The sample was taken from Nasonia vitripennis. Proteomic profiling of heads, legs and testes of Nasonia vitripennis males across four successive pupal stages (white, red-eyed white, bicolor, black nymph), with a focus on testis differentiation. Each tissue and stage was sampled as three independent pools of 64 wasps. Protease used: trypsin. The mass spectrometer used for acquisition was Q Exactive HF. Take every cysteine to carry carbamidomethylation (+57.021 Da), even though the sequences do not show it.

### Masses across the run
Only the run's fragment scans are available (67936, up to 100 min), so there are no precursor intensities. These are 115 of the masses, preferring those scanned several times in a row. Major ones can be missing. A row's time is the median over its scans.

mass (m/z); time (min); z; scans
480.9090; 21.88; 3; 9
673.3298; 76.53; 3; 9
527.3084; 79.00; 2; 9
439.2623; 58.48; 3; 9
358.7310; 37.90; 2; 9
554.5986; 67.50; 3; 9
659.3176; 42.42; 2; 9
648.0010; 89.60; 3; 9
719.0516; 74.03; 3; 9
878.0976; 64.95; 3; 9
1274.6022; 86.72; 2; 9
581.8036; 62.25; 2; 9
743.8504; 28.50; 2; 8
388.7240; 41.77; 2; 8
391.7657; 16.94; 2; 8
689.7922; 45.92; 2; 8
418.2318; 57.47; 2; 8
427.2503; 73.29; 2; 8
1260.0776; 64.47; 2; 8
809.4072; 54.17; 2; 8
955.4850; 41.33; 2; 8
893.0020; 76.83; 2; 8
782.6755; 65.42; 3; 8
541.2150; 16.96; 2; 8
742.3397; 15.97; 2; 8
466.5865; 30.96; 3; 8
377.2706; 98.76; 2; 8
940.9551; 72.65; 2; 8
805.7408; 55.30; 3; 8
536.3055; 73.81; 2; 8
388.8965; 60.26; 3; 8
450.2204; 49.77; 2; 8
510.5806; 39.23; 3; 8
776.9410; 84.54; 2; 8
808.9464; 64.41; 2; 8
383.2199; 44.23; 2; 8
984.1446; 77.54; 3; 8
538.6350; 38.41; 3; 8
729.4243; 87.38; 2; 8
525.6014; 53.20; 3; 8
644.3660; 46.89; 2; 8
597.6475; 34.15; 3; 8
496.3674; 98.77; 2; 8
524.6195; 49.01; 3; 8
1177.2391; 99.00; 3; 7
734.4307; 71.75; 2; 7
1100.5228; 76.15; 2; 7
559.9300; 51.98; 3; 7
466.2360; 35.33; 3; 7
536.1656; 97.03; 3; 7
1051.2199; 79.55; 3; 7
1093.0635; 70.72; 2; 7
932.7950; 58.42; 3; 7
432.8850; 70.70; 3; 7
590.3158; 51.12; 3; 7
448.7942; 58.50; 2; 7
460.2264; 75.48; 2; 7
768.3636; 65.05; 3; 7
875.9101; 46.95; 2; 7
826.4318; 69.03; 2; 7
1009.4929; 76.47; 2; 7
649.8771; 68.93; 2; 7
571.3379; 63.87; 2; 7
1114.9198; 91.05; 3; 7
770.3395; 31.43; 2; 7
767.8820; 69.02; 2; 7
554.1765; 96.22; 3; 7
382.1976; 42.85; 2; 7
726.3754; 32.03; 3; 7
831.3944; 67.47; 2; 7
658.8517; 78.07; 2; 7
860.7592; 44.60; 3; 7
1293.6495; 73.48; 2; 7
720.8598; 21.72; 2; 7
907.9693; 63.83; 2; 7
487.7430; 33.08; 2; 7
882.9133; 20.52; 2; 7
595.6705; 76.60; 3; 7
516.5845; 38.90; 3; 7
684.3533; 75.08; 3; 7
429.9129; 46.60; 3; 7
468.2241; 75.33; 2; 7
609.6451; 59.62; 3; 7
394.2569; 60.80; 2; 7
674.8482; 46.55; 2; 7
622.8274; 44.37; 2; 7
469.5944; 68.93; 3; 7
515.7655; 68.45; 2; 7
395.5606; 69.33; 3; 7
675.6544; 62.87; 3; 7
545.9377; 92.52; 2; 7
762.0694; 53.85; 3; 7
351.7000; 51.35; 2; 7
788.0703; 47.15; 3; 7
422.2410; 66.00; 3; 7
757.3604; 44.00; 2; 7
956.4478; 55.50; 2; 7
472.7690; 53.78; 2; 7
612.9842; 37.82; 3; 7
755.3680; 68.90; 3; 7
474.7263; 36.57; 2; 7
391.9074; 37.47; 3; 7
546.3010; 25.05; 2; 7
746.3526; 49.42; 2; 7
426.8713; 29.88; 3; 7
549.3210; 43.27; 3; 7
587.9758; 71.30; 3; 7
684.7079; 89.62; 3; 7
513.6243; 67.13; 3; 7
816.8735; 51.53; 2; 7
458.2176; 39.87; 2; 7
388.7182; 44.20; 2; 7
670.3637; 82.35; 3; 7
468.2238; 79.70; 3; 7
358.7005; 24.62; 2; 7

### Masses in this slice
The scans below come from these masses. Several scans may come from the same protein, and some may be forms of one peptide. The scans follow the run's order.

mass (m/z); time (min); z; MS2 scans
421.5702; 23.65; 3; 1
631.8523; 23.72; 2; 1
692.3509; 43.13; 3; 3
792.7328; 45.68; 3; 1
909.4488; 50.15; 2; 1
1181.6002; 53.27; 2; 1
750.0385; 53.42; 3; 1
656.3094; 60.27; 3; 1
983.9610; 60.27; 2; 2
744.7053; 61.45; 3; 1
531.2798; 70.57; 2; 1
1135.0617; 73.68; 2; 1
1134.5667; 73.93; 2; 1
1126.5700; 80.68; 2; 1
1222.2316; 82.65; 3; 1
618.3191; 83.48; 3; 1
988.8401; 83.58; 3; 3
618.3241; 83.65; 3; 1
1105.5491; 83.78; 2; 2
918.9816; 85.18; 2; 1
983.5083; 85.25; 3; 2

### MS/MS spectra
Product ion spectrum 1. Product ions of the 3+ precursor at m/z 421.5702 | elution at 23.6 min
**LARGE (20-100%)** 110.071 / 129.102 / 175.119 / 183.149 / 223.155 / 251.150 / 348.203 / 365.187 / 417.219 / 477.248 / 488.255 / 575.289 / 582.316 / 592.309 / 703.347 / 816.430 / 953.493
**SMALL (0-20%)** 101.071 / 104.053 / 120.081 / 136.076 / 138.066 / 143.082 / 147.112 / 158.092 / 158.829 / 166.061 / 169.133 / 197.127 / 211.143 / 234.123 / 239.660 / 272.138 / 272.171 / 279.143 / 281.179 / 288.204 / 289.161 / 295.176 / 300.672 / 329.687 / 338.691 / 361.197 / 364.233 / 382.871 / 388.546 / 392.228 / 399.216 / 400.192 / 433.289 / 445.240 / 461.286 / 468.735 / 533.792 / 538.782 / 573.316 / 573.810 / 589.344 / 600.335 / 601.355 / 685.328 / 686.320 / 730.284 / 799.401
Call: VPIHLQSAQNR
Estimated confidence: 99%
Competing matches: nothing close
Fragment assignments: y1 (175.12), y2 (289.16), y3 (417.22), y4 (488.26), y5 (575.29), y6 (703.35), y7 (816.43), y8 (953.49), y8++ (477.25), y9++ (533.79), y10++ (582.32), y10+++ (388.55), b2 (197.13), y1-NH3 (158.09), y2-NH3 (272.14), y3-NH3 (400.19), y5-H2O++ (279.14), y6-NH3 (686.32), y7-NH3 (799.40), y8-NH3++ (468.74), y10-H2O++ (573.32), a2 (169.13), internal-PI-CO (183.15), internal-PI (211.14), internal-IH-CO (223.16), internal-IH (251.15), internal-PIH (348.20), internal-IHL (364.23), internal-PIHL (461.29), internal-PIHLQ (589.34), immonium Q (101.07), immonium H (110.07)

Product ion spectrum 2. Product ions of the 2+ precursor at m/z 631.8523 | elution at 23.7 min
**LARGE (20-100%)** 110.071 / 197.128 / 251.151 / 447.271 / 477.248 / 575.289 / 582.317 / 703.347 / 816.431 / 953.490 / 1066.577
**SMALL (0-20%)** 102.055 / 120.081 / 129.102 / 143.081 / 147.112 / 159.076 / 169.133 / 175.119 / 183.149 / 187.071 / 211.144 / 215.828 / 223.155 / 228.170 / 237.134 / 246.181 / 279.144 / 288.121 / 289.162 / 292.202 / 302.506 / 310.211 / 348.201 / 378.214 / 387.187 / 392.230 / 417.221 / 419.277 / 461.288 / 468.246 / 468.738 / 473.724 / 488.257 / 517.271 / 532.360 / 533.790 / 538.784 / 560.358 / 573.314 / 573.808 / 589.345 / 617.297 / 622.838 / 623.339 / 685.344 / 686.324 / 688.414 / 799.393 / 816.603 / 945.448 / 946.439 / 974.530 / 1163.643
The same neutral mass as scan 1, in a different charge state and at about the same time. Shared peaks include scan 1's y4, y5, y6, y7, y8, y8++, y9++ and y10++.
Call: VPIHLQSAQNR
Estimated confidence: 99%
Competing matches: nothing close
Fragment assignments: y1 (175.12), y2 (289.16), y3 (417.22), y4 (488.26), y5 (575.29), y6 (703.35), y7 (816.43), y8 (953.49), y8++ (477.25), y9 (1066.58), y9++ (533.79), y10++ (582.32), b2 (197.13), b3 (310.21), b4 (447.27), b5 (560.36), b6 (688.41), y5-H2O++ (279.14), y6-NH3 (686.32), y8-H2O++ (468.25), y8-NH3++ (468.74), y10-H2O++ (573.31), y10-NH3++ (573.81), b3-H2O (292.20), a2 (169.13), a4 (419.28), a5 (532.36), precursor-NH3++ (623.34), internal-SA (159.08), internal-PI-CO (183.15), internal-PI (211.14), internal-IH-CO (223.16), internal-IH (251.15), internal-PIH (348.20), internal-PIHL (461.29), internal-PIHLQ (589.35), immonium H (110.07)

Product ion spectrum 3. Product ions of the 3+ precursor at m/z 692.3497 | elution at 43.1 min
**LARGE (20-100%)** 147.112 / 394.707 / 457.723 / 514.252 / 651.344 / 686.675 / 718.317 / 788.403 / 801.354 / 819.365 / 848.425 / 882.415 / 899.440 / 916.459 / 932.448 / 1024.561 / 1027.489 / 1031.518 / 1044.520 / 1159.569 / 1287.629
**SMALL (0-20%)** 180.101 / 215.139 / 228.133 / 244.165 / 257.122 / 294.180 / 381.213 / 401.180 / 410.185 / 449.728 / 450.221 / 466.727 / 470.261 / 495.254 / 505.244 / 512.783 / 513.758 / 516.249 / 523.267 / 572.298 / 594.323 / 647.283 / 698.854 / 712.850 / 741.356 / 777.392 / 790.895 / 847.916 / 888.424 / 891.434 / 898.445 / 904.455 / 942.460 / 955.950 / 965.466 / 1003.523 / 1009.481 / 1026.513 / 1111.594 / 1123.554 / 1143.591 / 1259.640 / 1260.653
Call: TREEMATLVQQHGVNSFK
Estimated confidence: 99%
Competing matches: nothing close
Fragment assignments: y1 (147.11), y2 (294.18), y3 (381.21), y4 (495.25), y5 (594.32), y6 (651.34), y7 (788.40), y7++ (394.71), y8 (916.46), y9 (1044.52), y10 (1143.59), y10++ (572.30), b5 (647.28), b6 (718.32), b7 (819.37), b7++ (410.19), b8 (932.45), b8++ (466.73), b9 (1031.52), b10 (1159.57), b11 (1287.63), b12++ (712.85), b13++ (741.36), b14++ (790.90), b15++ (847.92), b16++ (891.43), y8-H2O (898.45), y8-NH3 (899.44), y8-H2O++ (449.73), y8-NH3++ (450.22), y9-H2O (1026.51), y9-NH3 (1027.49), y9-H2O++ (513.76), y9-NH3++ (514.25), b7-H2O (801.35), b7-H2O++ (401.18), b8-H2O++ (457.72), a8 (904.46), a9 (1003.52), a11 (1259.64), precursor-NH3+++ (686.68), internal-TL (215.14), internal-VQ (228.13), internal-QQ (257.12), b15++ M+1 (848.43), a11 M+1 (1260.65)

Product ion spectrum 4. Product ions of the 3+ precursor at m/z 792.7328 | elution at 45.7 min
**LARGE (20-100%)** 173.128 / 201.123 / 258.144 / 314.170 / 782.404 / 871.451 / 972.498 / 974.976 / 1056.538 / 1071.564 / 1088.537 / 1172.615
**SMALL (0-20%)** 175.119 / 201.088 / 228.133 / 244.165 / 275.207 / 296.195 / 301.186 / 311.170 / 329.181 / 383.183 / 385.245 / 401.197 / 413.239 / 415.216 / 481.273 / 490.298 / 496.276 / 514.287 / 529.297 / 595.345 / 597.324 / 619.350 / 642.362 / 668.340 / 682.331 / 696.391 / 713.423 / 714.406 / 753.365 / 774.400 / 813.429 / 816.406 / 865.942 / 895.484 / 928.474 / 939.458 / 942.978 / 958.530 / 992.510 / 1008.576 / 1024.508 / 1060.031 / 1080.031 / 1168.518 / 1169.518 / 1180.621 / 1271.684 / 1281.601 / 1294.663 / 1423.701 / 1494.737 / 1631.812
Call: SLGAVAM[Oxidation]VHAENGDLIYENTKK
Estimated confidence: 99%
Competing matches: nothing close
Fragment assignments: y2 (275.21), y4 (490.30), y5 (619.35), y6 (782.40), y7 (895.48), y8 (1008.58), y10 (1180.62), y11 (1294.66), y12 (1423.70), y13 (1494.74), y14 (1631.81), y14++ (816.41), y15++ (865.94), y16++ (939.46), y17++ (974.98), y18++ (1024.51), y19++ (1060.03), y20++ (1088.54), b2 (201.12), b3 (258.14), b4 (329.18), y8-NH3++ (496.28), y17-CH4SO++ (942.98), y18-CH4SO++ (992.51), y20-CH4SO++ (1056.54), y20-NH3++ (1080.03), b4-H2O (311.17), b6-H2O (481.27), a2 (173.13), a4 (301.19), internal-AE (201.09), internal-GAV (228.13)

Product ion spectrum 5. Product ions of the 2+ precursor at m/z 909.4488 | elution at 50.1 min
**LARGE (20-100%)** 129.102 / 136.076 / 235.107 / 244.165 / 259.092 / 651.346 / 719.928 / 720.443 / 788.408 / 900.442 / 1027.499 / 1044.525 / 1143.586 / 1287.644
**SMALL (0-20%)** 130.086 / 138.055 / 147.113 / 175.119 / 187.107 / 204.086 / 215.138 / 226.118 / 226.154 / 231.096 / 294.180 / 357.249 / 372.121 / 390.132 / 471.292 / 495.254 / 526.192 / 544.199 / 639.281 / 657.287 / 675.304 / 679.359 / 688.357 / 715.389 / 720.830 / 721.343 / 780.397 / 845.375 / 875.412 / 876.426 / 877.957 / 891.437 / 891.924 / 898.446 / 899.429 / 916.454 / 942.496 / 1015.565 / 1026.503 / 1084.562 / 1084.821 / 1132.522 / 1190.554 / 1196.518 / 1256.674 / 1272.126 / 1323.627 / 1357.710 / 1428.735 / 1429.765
Against scan 3, this peptide measures about 257.14 Da lighter. Shared peaks include scan 3's y1, y2, y4, y6, y7, y8, y9 and y10. Shifted by that mass: scan 3's b5 to 390.13 (b3 here), b8 to 675.30 (b6 here).
Call: EEMATLVQQHGVNSFK
Estimated confidence: 99%
Competing matches: nothing close
Fragment assignments: y1 (147.11), y2 (294.18), y4 (495.25), y6 (651.35), y7 (788.41), y8 (916.45), y9 (1044.53), y10 (1143.59), y11 (1256.67), y12 (1357.71), y12++ (679.36), y13 (1428.74), y14++ (780.40), b2 (259.09), b3 (390.13), b6 (675.30), b12 (1323.63), y1-H2O (129.10), y1-NH3 (130.09), y8-H2O (898.45), y8-NH3 (899.43), y9-H2O (1026.50), y9-NH3 (1027.50), b3-H2O (372.12), b5-H2O (544.20), b6-H2O (657.29), a2 (231.10), precursor-H2O++ (900.44), internal-TL (215.14), internal-SF (235.11)

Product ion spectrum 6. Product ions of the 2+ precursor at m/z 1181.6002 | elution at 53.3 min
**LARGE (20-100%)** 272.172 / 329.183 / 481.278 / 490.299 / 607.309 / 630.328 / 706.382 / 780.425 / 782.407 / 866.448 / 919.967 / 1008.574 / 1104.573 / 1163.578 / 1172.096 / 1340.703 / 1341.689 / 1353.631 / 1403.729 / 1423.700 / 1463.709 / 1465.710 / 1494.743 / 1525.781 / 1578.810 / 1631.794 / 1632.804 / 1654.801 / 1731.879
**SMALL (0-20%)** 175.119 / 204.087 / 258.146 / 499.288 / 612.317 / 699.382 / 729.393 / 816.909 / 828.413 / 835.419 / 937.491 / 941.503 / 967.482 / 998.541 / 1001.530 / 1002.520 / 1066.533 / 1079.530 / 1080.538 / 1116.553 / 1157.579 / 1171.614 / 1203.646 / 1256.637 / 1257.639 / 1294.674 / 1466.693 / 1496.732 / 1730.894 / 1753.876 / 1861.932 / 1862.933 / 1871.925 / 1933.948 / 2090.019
Call: SLGAVAMVHAENGDLIYENTKK at M+2
Estimated confidence: 99%
Competing matches: nothing close
Fragment assignments: y4 (490.30), y6 (782.41), y8 (1008.57), y11 (1294.67), y12 (1423.70), y13 (1494.74), y14 (1631.79), y15 (1730.89), y16 (1861.93), y20++ (1080.54), b3 (258.15), b4 (329.18), b6 (499.29), b7 (630.33), b8 (729.39), b9 (866.45), b10 (937.49), b11 (1066.53), b15 (1465.71), b16 (1578.81), y10-NH3 (1163.58), b6-H2O (481.28), b7-H2O (612.32), precursor-H2O++ (1171.61), precursor-NH3++ (1172.10), y14 M+1 (1632.80), y16 M+1 (1862.93)

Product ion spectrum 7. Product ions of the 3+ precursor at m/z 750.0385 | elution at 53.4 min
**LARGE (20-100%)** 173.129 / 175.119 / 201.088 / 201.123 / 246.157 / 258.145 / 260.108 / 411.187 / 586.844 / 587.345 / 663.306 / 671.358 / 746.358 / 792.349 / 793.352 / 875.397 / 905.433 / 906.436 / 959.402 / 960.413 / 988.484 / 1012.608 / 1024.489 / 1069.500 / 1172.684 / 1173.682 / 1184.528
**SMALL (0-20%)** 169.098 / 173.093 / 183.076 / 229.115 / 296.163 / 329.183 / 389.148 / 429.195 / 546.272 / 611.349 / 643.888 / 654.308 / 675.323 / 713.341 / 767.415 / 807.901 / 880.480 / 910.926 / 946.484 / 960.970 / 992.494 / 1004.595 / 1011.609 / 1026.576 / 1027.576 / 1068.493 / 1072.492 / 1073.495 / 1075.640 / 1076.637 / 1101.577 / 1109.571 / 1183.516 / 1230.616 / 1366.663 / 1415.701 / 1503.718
Compared with scan 4, the neutral mass is about 128.08 Da lighter. Shared peaks include scan 4's b2, b3 and b4. Moved by the same mass, divided by the ion's charge: that scan's y6 to 654.31 (y5 here), y8 to 880.48 (y7 here), y13 to 1366.66 (y12 here), y14 to 1503.72 (y13 here), y16++ to 875.40 (y15++ here).
Call: SLGAVAM[Oxidation]VHAENGDLIYENTK
Estimated confidence: 90%
Competing matches: nothing close
Fragment assignments: y5 (654.31), y7 (880.48), y12 (1366.66), y13 (1503.72), y15++ (875.40), y16++ (910.93), y19++ (1024.49), b2 (201.12), b3 (258.15), b4 (329.18), y3-NH3++ (173.09), y12-NH3++ (675.32), y19-CH4SO++ (992.49), a2 (173.13)
Probably co-isolated: MQEM[Oxidation]VAQGQELIEAEHYAR, 3+, precursor 750.35. Ions: y1 (175.12), y2 (246.16), b2 (260.11), b3 (389.15), y6 (746.36), y8 (988.48), y10 (1230.62)

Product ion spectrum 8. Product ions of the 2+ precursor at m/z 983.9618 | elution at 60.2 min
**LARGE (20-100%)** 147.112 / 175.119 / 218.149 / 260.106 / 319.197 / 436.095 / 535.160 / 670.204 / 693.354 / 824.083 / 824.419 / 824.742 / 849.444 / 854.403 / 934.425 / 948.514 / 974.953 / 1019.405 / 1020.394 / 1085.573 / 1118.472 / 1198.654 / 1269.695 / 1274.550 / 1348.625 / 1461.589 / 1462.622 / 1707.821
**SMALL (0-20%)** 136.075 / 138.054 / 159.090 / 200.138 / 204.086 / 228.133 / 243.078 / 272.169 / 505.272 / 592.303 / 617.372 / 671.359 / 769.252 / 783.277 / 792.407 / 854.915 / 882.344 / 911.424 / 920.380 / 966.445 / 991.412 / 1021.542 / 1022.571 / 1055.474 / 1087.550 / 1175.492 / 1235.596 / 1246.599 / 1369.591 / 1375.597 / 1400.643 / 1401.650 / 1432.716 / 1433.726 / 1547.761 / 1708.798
Call: VCCDYALHVGVTSWTAK
Estimated confidence: 99%
Competing matches: nothing close
Fragment assignments: y1 (147.11), y2 (218.15), y3 (319.20), y4 (505.27), y5 (592.30), y6 (693.35), y8 (849.44), y9 (948.51), y10 (1085.57), y11 (1198.65), y12 (1269.70), y14 (1547.76), y15 (1707.82), y15++ (854.40), y16++ (934.43), b2 (260.11), b4 (535.16), b6 (769.25), b7 (882.34), b8 (1019.41), b9 (1118.47), b10 (1175.49), b11 (1274.55), b12 (1375.60), b13 (1462.62), y2-H2O (200.14), a8 (991.41), precursor-H2O++ (974.95), internal-CCD (436.10), immonium Y (136.08), immonium W (159.09)

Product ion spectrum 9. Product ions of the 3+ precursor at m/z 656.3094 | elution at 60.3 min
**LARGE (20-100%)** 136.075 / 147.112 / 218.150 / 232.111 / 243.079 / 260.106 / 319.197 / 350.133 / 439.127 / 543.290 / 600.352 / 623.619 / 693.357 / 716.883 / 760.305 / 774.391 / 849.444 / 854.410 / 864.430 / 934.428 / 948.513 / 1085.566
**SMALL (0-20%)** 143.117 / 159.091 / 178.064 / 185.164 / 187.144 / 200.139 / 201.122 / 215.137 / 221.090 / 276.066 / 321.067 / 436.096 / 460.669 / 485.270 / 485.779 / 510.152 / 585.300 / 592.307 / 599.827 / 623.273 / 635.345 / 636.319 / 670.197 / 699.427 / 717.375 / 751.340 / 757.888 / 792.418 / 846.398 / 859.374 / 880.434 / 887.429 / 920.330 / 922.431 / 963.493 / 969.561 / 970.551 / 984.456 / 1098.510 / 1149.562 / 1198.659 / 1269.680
Same neutral mass as scan 8, at another charge and at about the same time. Recurring here: that scan's y6, y8, y9, y10, y11, y12, y15++ and y16++.
Call: VCCDYALHVGVTSWTAK
Estimated confidence: 99%
Competing matches: nothing close
Fragment assignments: y1 (147.11), y2 (218.15), y3 (319.20), y5 (592.31), y6 (693.36), y7 (792.42), y8 (849.44), y9 (948.51), y10 (1085.57), y10++ (543.29), y11 (1198.66), y11++ (599.83), y12 (1269.68), y12++ (635.35), y13++ (716.88), y14++ (774.39), y15++ (854.41), y16++ (934.43), b2 (260.11), y2-H2O (200.14), y2-NH3 (201.12), a2 (232.11), internal-CD (276.07), internal-CC (321.07), internal-DYA (350.13), internal-CCD (436.10), internal-CDY (439.13), immonium Y (136.08), immonium W (159.09)

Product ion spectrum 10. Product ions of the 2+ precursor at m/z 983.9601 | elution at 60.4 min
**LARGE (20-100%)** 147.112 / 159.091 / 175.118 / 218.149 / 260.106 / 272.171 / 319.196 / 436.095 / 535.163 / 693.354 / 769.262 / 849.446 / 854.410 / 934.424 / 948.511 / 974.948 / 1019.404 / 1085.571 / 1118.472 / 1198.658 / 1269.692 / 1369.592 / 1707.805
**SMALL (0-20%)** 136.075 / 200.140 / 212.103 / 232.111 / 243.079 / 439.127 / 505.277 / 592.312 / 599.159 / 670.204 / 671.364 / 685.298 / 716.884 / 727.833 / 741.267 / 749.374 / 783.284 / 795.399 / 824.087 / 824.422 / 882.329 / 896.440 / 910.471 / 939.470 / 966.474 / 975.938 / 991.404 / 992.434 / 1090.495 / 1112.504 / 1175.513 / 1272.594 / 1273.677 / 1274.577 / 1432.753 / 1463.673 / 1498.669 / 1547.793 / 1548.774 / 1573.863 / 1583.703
The same neutral mass as scan 9, at another charge and at about the same time. The peaks in common include that scan's y8, y9, y10, y11, y12, y13++, y15++ and y16++.
Call: VCCDYALHVGVTSWTAK
Estimated confidence: 99%
Competing matches: nothing close
Fragment assignments: y1 (147.11), y2 (218.15), y3 (319.20), y4 (505.28), y5 (592.31), y6 (693.35), y8 (849.45), y9 (948.51), y10 (1085.57), y11 (1198.66), y12 (1269.69), y13 (1432.75), y13++ (716.88), y14 (1547.79), y15 (1707.81), y15++ (854.41), y16++ (934.42), b2 (260.11), b4 (535.16), b6 (769.26), b8 (1019.40), b9 (1118.47), y2-H2O (200.14), a2 (232.11), a6 (741.27), a8 (991.40), precursor-H2O++ (974.95), internal-CCD (436.10), internal-CDY (439.13), internal-CCDY (599.16), immonium Y (136.08), immonium W (159.09)

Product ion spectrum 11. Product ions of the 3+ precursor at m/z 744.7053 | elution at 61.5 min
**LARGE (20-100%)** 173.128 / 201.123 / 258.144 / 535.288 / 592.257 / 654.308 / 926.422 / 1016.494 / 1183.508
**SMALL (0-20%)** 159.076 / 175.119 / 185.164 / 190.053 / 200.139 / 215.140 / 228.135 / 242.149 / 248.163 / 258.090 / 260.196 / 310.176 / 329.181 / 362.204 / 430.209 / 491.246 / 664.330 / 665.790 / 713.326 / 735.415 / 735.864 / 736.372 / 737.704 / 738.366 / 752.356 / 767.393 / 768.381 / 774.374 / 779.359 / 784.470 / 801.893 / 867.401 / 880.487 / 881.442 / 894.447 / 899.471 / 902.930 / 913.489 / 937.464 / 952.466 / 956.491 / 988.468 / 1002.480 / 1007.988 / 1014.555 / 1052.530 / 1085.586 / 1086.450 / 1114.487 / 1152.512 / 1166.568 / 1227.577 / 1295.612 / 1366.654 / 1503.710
Compared with scan 7, the neutral mass is about 16.00 Da lighter. The peaks in common include scan 7's b2, b3, b4, y5, y7, y12 and y13. Moved by the same mass, divided by the ion's charge: scan 7's y15++ to 867.40, y16++ to 902.93, y19++ to 1016.49.
Call: SLGAVAMVHAENGDLIYENTK
Estimated confidence: 99%
Competing matches: nothing close
Fragment assignments: y2 (248.16), y3 (362.20), y4 (491.25), y5 (654.31), y6 (767.39), y7 (880.49), y9 (1052.53), y10 (1166.57), y11 (1295.61), y12 (1366.65), y13 (1503.71), y13++ (752.36), y14++ (801.89), y15++ (867.40), y16++ (902.93), y17++ (952.47), y19++ (1016.49), b2 (201.12), b3 (258.14), b4 (329.18), y19-NH3++ (1007.99), a2 (173.13), internal-GAV (228.14), internal-LGA (242.15)

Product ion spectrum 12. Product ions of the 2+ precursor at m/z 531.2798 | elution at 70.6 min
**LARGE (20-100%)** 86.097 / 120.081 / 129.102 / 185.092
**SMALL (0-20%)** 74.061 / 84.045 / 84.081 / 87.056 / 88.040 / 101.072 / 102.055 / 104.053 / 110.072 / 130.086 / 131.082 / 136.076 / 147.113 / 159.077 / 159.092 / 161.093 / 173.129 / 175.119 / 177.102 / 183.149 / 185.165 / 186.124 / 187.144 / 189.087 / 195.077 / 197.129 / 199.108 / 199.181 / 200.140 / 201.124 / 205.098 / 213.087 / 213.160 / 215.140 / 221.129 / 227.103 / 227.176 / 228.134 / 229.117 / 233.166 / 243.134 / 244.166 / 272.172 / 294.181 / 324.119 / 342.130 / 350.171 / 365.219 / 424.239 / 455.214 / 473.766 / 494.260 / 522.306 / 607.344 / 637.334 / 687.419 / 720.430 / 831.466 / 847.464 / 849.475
Call: DPELIEAFK
Estimated confidence: 99%
Competing matches: nothing close
Fragment assignments: y1 (147.11), y2 (294.18), y3 (365.22), y4 (494.26), y5 (607.34), y6 (720.43), y7 (849.48), y8++ (473.77), b2 (213.09), b3 (342.13), b4 (455.21), y1-H2O (129.10), y1-NH3 (130.09), y7-H2O (831.47), b2-H2O (195.08), b3-H2O (324.12), a1 (88.04), a2 (185.09), internal-PE-CO (199.11), internal-LI-CO (199.18), internal-EL-CO (215.14), internal-PE (227.10), internal-LI (227.18), internal-EL (243.13), immonium E-H2O (84.05), immonium K-NH3 (84.08), immonium L/I (86.10), immonium E (102.06), immonium F (120.08)

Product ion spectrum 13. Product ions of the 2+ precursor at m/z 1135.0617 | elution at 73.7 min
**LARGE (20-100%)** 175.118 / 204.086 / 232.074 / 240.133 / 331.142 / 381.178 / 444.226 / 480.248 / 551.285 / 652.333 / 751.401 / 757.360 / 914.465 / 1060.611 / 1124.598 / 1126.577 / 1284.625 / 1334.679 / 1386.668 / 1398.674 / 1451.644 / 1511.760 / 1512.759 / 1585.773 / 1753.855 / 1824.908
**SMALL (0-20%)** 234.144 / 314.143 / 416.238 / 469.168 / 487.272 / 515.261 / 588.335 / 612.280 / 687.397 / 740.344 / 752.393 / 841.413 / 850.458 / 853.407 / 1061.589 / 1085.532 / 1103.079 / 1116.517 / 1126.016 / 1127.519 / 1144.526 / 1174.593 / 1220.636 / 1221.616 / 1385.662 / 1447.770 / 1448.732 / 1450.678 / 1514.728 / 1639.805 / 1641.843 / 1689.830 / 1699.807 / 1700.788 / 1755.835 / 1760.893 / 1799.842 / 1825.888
Call: ACVIANQLNCPLYVTAVM[Oxidation]SK at M+1
Estimated confidence: 99%
Competing matches: nothing close
Fragment assignments: y2 (234.14), y3 (381.18), y4 (480.25), y5 (551.29), y6 (652.33), y7 (751.40), y8 (914.47), y10 (1124.60), y11 (1284.63), y12 (1398.67), y13 (1511.76), y14 (1639.81), y15 (1753.86), y16 (1824.91), b2 (232.07), b3 (331.14), b4 (444.23), b5 (515.26), b7 (757.36), b10 (1144.53), y6-CH4SO (588.34), y7-CH4SO (687.40), y8-CH4SO (850.46), y11-CH4SO (1220.64), y12-CH4SO (1334.68), y16-CH4SO (1760.89), b6-NH3 (612.28), b7-NH3 (740.34), b8-NH3 (853.41), b15-H2O (1699.81), b15-NH3 (1700.79), a5 (487.27), internal-ANQ (314.14), y13 M+1 (1512.76)

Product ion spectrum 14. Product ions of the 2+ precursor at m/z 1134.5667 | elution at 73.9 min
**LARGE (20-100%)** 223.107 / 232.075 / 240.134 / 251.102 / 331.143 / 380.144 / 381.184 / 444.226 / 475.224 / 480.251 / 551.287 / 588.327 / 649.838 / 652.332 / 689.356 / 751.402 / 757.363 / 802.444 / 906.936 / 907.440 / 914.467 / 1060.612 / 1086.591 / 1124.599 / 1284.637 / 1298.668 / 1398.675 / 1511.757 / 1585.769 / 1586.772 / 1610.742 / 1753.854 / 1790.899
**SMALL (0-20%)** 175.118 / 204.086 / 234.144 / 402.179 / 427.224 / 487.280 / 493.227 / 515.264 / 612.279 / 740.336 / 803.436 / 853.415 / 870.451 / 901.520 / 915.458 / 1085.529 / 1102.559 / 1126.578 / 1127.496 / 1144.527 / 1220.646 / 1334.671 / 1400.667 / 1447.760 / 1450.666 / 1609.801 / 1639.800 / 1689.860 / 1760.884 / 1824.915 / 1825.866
Call: ACVIANQLNCPLYVTAVM[Oxidation]SK
Estimated confidence: 99%
Competing matches: nothing close
Fragment assignments: y2 (234.14), y3 (381.18), y4 (480.25), y5 (551.29), y6 (652.33), y7 (751.40), y8 (914.47), y10 (1124.60), y11 (1284.64), y12 (1398.68), y13 (1511.76), y14 (1639.80), y15 (1753.85), y16 (1824.92), b2 (232.08), b3 (331.14), b4 (444.23), b5 (515.26), b7 (757.36), b8 (870.45), b10 (1144.53), y12-CH4SO (1334.67), y13-CH4SO (1447.76), y15-CH4SO (1689.86), b6-NH3 (612.28), b7-NH3 (740.34), b8-NH3 (853.42), b10-NH3 (1127.50), precursor-CH4SO++ (1102.56)

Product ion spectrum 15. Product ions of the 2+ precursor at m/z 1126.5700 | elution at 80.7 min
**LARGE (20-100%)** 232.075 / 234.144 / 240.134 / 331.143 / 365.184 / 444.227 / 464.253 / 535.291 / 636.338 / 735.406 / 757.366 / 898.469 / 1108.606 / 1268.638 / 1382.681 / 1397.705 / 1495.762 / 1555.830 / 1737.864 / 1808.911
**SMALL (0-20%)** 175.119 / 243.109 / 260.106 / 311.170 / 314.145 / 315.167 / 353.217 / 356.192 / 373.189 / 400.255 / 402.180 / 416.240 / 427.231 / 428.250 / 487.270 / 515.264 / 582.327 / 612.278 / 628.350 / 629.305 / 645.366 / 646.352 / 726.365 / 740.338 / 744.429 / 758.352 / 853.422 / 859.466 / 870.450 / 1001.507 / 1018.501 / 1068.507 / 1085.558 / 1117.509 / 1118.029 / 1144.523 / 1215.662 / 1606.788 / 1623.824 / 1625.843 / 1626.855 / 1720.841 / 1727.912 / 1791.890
Against scan 14, this peptide measures about 15.99 Da lighter. Shared peaks include scan 14's b2, b3, b4, b5, b7, b8, b10 and y2. Shifted by that mass: that scan's y3 to 365.18, y4 to 464.25, y5 to 535.29, y6 to 636.34, y7 to 735.41.
Call: ACVIANQLNCPLYVTAVMSK
Estimated confidence: 99%
Competing matches: nothing close
Fragment assignments: y2 (234.14), y3 (365.18), y4 (464.25), y5 (535.29), y6 (636.34), y7 (735.41), y8 (898.47), y10 (1108.61), y11 (1268.64), y12 (1382.68), y13 (1495.76), y14 (1623.82), y15 (1737.86), y16 (1808.91), b2 (232.08), b3 (331.14), b4 (444.23), b5 (515.26), b6 (629.31), b7 (757.37), b8 (870.45), b10 (1144.52), y14-NH3 (1606.79), y15-NH3 (1720.84), y16-NH3 (1791.89), b6-NH3 (612.28), b7-NH3 (740.34), b8-NH3 (853.42), a5 (487.27), internal-NQ (243.11), internal-CV (260.11), internal-ANQ (314.15), internal-NQL (356.19), internal-CVI (373.19), internal-IANQ (427.23)

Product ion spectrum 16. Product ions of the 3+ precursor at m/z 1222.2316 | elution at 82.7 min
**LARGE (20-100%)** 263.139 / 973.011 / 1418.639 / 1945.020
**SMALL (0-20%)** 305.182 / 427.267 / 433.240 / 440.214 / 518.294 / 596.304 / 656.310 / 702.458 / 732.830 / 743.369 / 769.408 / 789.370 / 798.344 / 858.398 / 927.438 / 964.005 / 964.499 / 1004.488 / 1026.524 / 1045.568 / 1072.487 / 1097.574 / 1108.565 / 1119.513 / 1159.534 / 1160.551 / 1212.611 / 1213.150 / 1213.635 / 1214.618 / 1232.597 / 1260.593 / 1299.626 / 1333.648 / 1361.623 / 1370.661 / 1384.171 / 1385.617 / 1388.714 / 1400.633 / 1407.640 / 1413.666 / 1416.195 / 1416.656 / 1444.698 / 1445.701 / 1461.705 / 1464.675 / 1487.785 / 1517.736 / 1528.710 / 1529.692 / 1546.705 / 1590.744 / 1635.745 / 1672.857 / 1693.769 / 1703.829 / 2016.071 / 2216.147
Call: YVMPGGIDPHTHFEFELFQGTTSVDDFYQGTK at M+1
Estimated confidence: 90%
Competing matches: nothing close
Fragment assignments: y3 (305.18), y4 (433.24), y5 (596.30), y6 (743.37), y7 (858.40), y9 (1072.49), y10 (1159.53), y12 (1361.62), y13 (1418.64), y14 (1546.71), y15 (1693.77), y29++ (1635.75), b2 (263.14), y13-H2O (1400.63), y14-NH3 (1529.69), y24-NH3++ (1407.64), y25-H2O++ (1464.68), internal-PGGID (440.21)

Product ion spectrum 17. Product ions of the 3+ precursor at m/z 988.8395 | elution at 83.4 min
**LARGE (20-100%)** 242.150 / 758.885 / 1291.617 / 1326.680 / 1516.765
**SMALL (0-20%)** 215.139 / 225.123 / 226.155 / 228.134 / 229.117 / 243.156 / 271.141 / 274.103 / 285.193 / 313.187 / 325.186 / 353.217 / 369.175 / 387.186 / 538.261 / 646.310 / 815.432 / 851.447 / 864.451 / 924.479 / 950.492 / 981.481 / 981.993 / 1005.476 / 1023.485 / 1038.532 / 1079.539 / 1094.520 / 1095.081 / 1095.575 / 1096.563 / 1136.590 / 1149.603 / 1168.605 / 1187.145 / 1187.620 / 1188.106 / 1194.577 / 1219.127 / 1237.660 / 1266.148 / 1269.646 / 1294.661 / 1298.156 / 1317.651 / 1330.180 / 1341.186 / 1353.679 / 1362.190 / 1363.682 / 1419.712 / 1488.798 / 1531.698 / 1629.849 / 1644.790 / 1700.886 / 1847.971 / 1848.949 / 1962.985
Call: AAVAGGTTM[Oxidation]IIDFAIPKPDEGLLEAYER
Estimated confidence: 99%
Competing matches: nothing close
Fragment assignments: y4 (538.26), y8 (950.49), y9 (1079.54), y10 (1194.58), y11 (1291.62), y11++ (646.31), y12 (1419.71), y13 (1516.77), y13++ (758.89), y14 (1629.85), y14++ (815.43), y15 (1700.89), y16 (1847.97), y16++ (924.48), y17 (1962.99), y17++ (981.99), y18++ (1038.53), y19++ (1095.08), y20++ (1168.61), y21++ (1219.13), y22++ (1269.65), y23++ (1298.16), y24++ (1326.68), y25++ (1362.19), b3 (242.15), b4 (313.19), b23++ (1149.60), y20-CH4SO++ (1136.59), y23-CH4SO++ (1266.15), y24-CH4SO++ (1294.66), y25-CH4SO++ (1330.18), y25-NH3++ (1353.68), b14-H2O (1317.65), a4 (285.19), internal-PK (226.16), internal-VAG (228.13), internal-ID (229.12), y19++ M+1 (1095.58)

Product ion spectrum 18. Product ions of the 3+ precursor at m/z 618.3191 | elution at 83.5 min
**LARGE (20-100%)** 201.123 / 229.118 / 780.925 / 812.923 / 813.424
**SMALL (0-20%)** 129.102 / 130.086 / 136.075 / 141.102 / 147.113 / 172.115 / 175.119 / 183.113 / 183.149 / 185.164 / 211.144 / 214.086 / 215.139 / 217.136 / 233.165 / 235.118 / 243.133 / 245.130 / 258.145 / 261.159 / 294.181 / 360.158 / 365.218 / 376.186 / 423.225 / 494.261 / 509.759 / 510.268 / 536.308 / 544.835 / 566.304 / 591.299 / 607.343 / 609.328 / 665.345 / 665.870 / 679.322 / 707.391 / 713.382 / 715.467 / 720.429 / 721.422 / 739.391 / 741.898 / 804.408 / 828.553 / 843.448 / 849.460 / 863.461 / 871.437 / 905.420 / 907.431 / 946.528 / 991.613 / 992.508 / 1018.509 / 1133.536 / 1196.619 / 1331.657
Compared with scan 12, the neutral mass is about 791.39 Da heavier. Recurring here: that scan's y1, y2, y3, y4, y5 and y6. Moved by the same mass: scan 12's b3 to 1133.54 (b9 here).
Call: DLFM[Oxidation]LRDPELIEAFK
Estimated confidence: 99%
Competing matches: nothing close
Fragment assignments: y1 (147.11), y2 (294.18), y3 (365.22), y3++ (183.11), y4 (494.26), y5 (607.34), y6 (720.43), y8 (946.53), y10++ (609.33), y11++ (665.87), y12++ (739.39), y13++ (812.92), b2 (229.12), b3 (376.19), b7 (907.43), b9 (1133.54), y1-H2O (129.10), y1-NH3 (130.09), y12-CH4SO++ (707.39), y13-CH4SO++ (780.93), y13-NH3++ (804.41), a2 (201.12), internal-EL-CO (215.14), internal-LF-CO (233.17), internal-EL (243.13), internal-LF (261.16), y13++ M+1 (813.42)

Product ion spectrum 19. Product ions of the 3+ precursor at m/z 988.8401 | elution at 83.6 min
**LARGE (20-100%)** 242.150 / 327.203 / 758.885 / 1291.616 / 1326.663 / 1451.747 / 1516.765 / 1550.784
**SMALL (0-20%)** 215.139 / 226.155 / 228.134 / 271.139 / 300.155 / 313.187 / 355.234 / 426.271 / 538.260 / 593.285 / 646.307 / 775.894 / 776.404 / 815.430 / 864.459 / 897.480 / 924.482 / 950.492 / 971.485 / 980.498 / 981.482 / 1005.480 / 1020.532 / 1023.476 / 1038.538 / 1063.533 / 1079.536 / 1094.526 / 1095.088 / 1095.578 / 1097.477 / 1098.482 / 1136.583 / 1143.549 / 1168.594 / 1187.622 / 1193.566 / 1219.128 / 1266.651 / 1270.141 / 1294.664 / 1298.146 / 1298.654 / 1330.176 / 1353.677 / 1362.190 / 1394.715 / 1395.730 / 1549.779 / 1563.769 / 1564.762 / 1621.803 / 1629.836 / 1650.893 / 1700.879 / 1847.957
Same precursor as scan 17 and at about the same time. The peaks in common include that scan's y16++, y18++, y19++, y20++, y21++, y23++, y24++ and y25++.
Call: AAVAGGTTM[Oxidation]IIDFAIPKPDEGLLEAYER
Estimated confidence: 99%
Competing matches: nothing close
Fragment assignments: y4 (538.26), y8 (950.49), y9 (1079.54), y11 (1291.62), y11++ (646.31), y13 (1516.77), y13++ (758.89), y14 (1629.84), y14++ (815.43), y15 (1700.88), y16 (1847.96), y16++ (924.48), y18++ (1038.54), y19++ (1095.09), y20++ (1168.59), y21++ (1219.13), y23++ (1298.15), y24++ (1326.66), y25++ (1362.19), b3 (242.15), b4 (313.19), y24-CH4SO++ (1294.66), y25-CH4SO++ (1330.18), y25-NH3++ (1353.68), internal-PK (226.16), internal-VAG (228.13), internal-EGL (300.16), y23++ M+1 (1298.65)

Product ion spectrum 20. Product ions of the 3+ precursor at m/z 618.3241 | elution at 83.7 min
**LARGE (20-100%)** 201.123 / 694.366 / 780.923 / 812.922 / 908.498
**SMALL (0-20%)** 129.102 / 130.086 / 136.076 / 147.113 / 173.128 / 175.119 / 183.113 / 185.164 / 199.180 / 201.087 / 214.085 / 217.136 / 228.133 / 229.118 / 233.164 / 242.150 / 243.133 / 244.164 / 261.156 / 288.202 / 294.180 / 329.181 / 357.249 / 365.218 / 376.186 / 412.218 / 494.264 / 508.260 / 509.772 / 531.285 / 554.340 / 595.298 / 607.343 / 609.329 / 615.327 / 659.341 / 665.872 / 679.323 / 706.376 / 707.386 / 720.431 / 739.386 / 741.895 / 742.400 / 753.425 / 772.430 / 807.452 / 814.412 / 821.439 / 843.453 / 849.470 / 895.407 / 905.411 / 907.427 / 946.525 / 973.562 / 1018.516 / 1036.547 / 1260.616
The same precursor as scan 18 and at about the same time. Recurring here: scan 18's y4, y5, y6, y8, y10++, y11++, y12++ and y13++.
Call: DLFM[Oxidation]LRDPELIEAFK
Estimated confidence: 99%
Competing matches: nothing close
Fragment assignments: y1 (147.11), y2 (294.18), y3 (365.22), y3++ (183.11), y4 (494.26), y5 (607.34), y6 (720.43), y7 (849.47), y8 (946.53), y9++ (531.29), y10++ (609.33), y11++ (665.87), y12++ (739.39), y13++ (812.92), b2 (229.12), b3 (376.19), b7 (907.43), y1-H2O (129.10), y1-NH3 (130.09), y12-CH4SO++ (707.39), y13-CH4SO++ (780.92), a2 (201.12), internal-EA (201.09), internal-EL (243.13)

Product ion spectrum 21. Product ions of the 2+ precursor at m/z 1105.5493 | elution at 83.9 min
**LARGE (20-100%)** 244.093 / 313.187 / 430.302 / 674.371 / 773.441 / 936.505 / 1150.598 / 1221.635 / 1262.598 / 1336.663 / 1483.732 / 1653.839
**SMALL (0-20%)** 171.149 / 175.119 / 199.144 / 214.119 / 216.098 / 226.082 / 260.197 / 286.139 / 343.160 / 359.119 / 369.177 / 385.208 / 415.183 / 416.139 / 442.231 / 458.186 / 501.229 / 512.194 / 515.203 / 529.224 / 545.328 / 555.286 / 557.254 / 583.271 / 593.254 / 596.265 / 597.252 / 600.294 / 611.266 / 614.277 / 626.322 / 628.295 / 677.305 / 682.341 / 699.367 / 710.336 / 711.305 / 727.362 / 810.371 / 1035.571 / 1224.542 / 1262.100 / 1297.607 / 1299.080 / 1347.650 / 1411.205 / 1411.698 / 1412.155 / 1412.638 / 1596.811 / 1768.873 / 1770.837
Call: VVNEDGIFDADVYVEDGIIK
Estimated confidence: 99%
Competing matches: nothing close
Fragment assignments: y2 (260.20), y4 (430.30), y5 (545.33), y6 (674.37), y7 (773.44), y8 (936.51), y9 (1035.57), y10 (1150.60), y11 (1221.64), y12 (1336.66), y13 (1483.73), y14 (1596.81), y15 (1653.84), y16 (1768.87), b2 (199.14), b3 (313.19), b4 (442.23), b5 (557.25), b6 (614.28), b7 (727.36), b6-H2O (596.27), b6-NH3 (597.25), b7-NH3 (710.34), a2 (171.15), a7 (699.37), internal-VN (214.12), internal-NE-CO (216.10), internal-NE-H2O (226.08), internal-NE (244.09), internal-DGI (286.14), internal-VNE (343.16), internal-NED (359.12), internal-EDGI (415.18), internal-NEDG (416.14), internal-VNED (458.19)

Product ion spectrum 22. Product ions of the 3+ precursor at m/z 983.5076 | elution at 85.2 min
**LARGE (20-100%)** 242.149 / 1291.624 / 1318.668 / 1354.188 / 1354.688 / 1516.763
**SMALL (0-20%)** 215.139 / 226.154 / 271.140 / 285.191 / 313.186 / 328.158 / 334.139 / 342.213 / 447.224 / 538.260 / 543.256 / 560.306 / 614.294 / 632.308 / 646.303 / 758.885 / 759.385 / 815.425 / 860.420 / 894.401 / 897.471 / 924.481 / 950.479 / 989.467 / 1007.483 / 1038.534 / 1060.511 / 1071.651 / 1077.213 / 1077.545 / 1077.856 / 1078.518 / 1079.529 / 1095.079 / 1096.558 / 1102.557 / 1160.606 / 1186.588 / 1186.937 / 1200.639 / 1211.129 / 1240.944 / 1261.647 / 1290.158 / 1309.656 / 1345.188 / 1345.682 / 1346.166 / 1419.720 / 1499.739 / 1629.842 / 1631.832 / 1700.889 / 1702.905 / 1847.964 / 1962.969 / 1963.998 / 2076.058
Relative to scan 17, this peptide measures about 16.00 Da lighter. Recurring here: that scan's y14, y14++, y15, y16, y16++, y17, y18++ and y19++. Shifted by that mass, divided by the ion's charge: that scan's y20++ to 1160.61, y21++ to 1211.13, y22++ to 1261.65, y23++ to 1290.16, y24++ to 1318.67.
Call: AAVAGGTTMIIDFAIPKPDEGLLEAYER
Estimated confidence: 99%
Competing matches: nothing close
Fragment assignments: y4 (538.26), y8 (950.48), y9 (1079.53), y11 (1291.62), y11++ (646.30), y12 (1419.72), y13 (1516.76), y13++ (758.89), y14 (1629.84), y14++ (815.43), y15 (1700.89), y16 (1847.96), y16++ (924.48), y17 (1962.97), y18 (2076.06), y18++ (1038.53), y19++ (1095.08), y20++ (1160.61), y21++ (1211.13), y22++ (1261.65), y23++ (1290.16), y24++ (1318.67), y25++ (1354.19), b3 (242.15), b4 (313.19), y13-NH3 (1499.74), y24-H2O++ (1309.66), y25-H2O++ (1345.19), y25-NH3++ (1345.68), a4 (285.19), internal-PK (226.15), internal-DFA (334.14), internal-TTMI (447.22), y13++ M+1 (759.39), y25++ M+1 (1354.69)

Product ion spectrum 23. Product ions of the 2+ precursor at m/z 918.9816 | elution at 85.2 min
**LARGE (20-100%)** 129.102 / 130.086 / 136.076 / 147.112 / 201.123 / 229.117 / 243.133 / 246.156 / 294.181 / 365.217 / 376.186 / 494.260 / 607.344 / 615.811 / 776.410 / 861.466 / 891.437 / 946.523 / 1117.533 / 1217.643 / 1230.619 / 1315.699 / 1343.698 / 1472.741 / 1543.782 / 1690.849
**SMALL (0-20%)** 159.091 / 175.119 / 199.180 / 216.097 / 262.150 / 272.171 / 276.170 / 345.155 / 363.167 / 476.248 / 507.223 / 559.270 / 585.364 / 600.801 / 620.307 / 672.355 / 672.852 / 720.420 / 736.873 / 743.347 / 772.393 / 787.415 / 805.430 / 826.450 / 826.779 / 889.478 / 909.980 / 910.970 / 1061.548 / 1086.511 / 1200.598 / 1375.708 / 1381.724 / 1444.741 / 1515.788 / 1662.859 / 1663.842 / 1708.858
Relative to scan 18, this peptide measures about 15.99 Da lighter. The peaks in common include that scan's b3, y1, y2, y3, y4, y5, y6 and y8. Moved by the same mass: scan 18's b7 to 891.44, b9 to 1117.53.
Call: DLFMLRDPELIEAFK
Estimated confidence: 99%
Competing matches: nothing close
Fragment assignments: y1 (147.11), y2 (294.18), y3 (365.22), y4 (494.26), y5 (607.34), y6 (720.42), y8 (946.52), y9 (1061.55), y10 (1217.64), y14++ (861.47), b2 (229.12), b3 (376.19), b4 (507.22), b5 (620.31), b6 (776.41), b7 (891.44), b9 (1117.53), b9++ (559.27), b10 (1230.62), b10++ (615.81), b11 (1343.70), b11++ (672.36), b12 (1472.74), b12++ (736.87), b13 (1543.78), b13++ (772.39), b14 (1690.85), y1-H2O (129.10), y1-NH3 (130.09), y2-H2O (276.17), y4-H2O (476.25), y12-NH3 (1444.74), a2 (201.12), a11 (1315.70), a13 (1515.79), a14 (1662.86), precursor-H2O++ (909.98), internal-EL (243.13), b11++ M+1 (672.85)

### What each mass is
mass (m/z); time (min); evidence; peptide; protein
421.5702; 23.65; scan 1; VPIHLQSAQNR; dihydropyrimidinase (A0A7M7G4Q6)
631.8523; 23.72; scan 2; VPIHLQSAQNR; dihydropyrimidinase (A0A7M7G4Q6)
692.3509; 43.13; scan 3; TREEMATLVQQHGVNSFK; dihydropyrimidinase (A0A7M7G4Q6)
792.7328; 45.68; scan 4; SLGAVAM[Oxidation]VHAENGDLIYENTKK; dihydropyrimidinase (A0A7M7G4Q6)
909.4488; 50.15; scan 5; EEMATLVQQHGVNSFK; dihydropyrimidinase (A0A7M7G4Q6)
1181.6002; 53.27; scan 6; SLGAVAMVHAENGDLIYENTKK at M+2; dihydropyrimidinase (A0A7M7G4Q6)
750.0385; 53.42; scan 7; SLGAVAM[Oxidation]VHAENGDLIYENTK; dihydropyrimidinase (A0A7M7G4Q6)
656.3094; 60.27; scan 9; VCCDYALHVGVTSWTAK; dihydropyrimidinase (A0A7M7G4Q6)
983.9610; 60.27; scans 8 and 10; VCCDYALHVGVTSWTAK; dihydropyrimidinase (A0A7M7G4Q6)
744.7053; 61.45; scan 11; SLGAVAMVHAENGDLIYENTK; dihydropyrimidinase (A0A7M7G4Q6)
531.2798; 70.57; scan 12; DPELIEAFK; dihydropyrimidinase (A0A7M7G4Q6)
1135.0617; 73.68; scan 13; ACVIANQLNCPLYVTAVM[Oxidation]SK at M+1; a variant or close relative of dihydropyrimidinase (A0A7M7G4Q6)
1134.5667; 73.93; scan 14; ACVIANQLNCPLYVTAVM[Oxidation]SK; a variant or close relative of dihydropyrimidinase (A0A7M7G4Q6)
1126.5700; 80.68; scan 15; ACVIANQLNCPLYVTAVMSK; a variant or close relative of dihydropyrimidinase (A0A7M7G4Q6)
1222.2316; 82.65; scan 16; YVMPGGIDPHTHFEFELFQGTTSVDDFYQGTK at M+1; dihydropyrimidinase (A0A7M7G4Q6)
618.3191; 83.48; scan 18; DLFM[Oxidation]LRDPELIEAFK; dihydropyrimidinase (A0A7M7G4Q6)
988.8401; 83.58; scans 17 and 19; AAVAGGTTM[Oxidation]IIDFAIPKPDEGLLEAYER; dihydropyrimidinase (A0A7M7G4Q6)
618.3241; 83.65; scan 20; DLFM[Oxidation]LRDPELIEAFK; dihydropyrimidinase (A0A7M7G4Q6)
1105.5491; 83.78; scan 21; VVNEDGIFDADVYVEDGIIK; dihydropyrimidinase (A0A7M7G4Q6)
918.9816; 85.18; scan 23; DLFMLRDPELIEAFK; dihydropyrimidinase (A0A7M7G4Q6)
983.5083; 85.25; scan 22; AAVAGGTTMIIDFAIPKPDEGLLEAYER; dihydropyrimidinase (A0A7M7G4Q6)

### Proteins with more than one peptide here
- Scans 1, 2, 3, 4, 5, 6, 7, 8, 9, 10, 11, 12, 13, 14, 15, 16, 17, 18, 19, 20, 21, 22 and 23: 12 peptides of dihydropyrimidinase (A0A7M7G4Q6) or of its close relatives.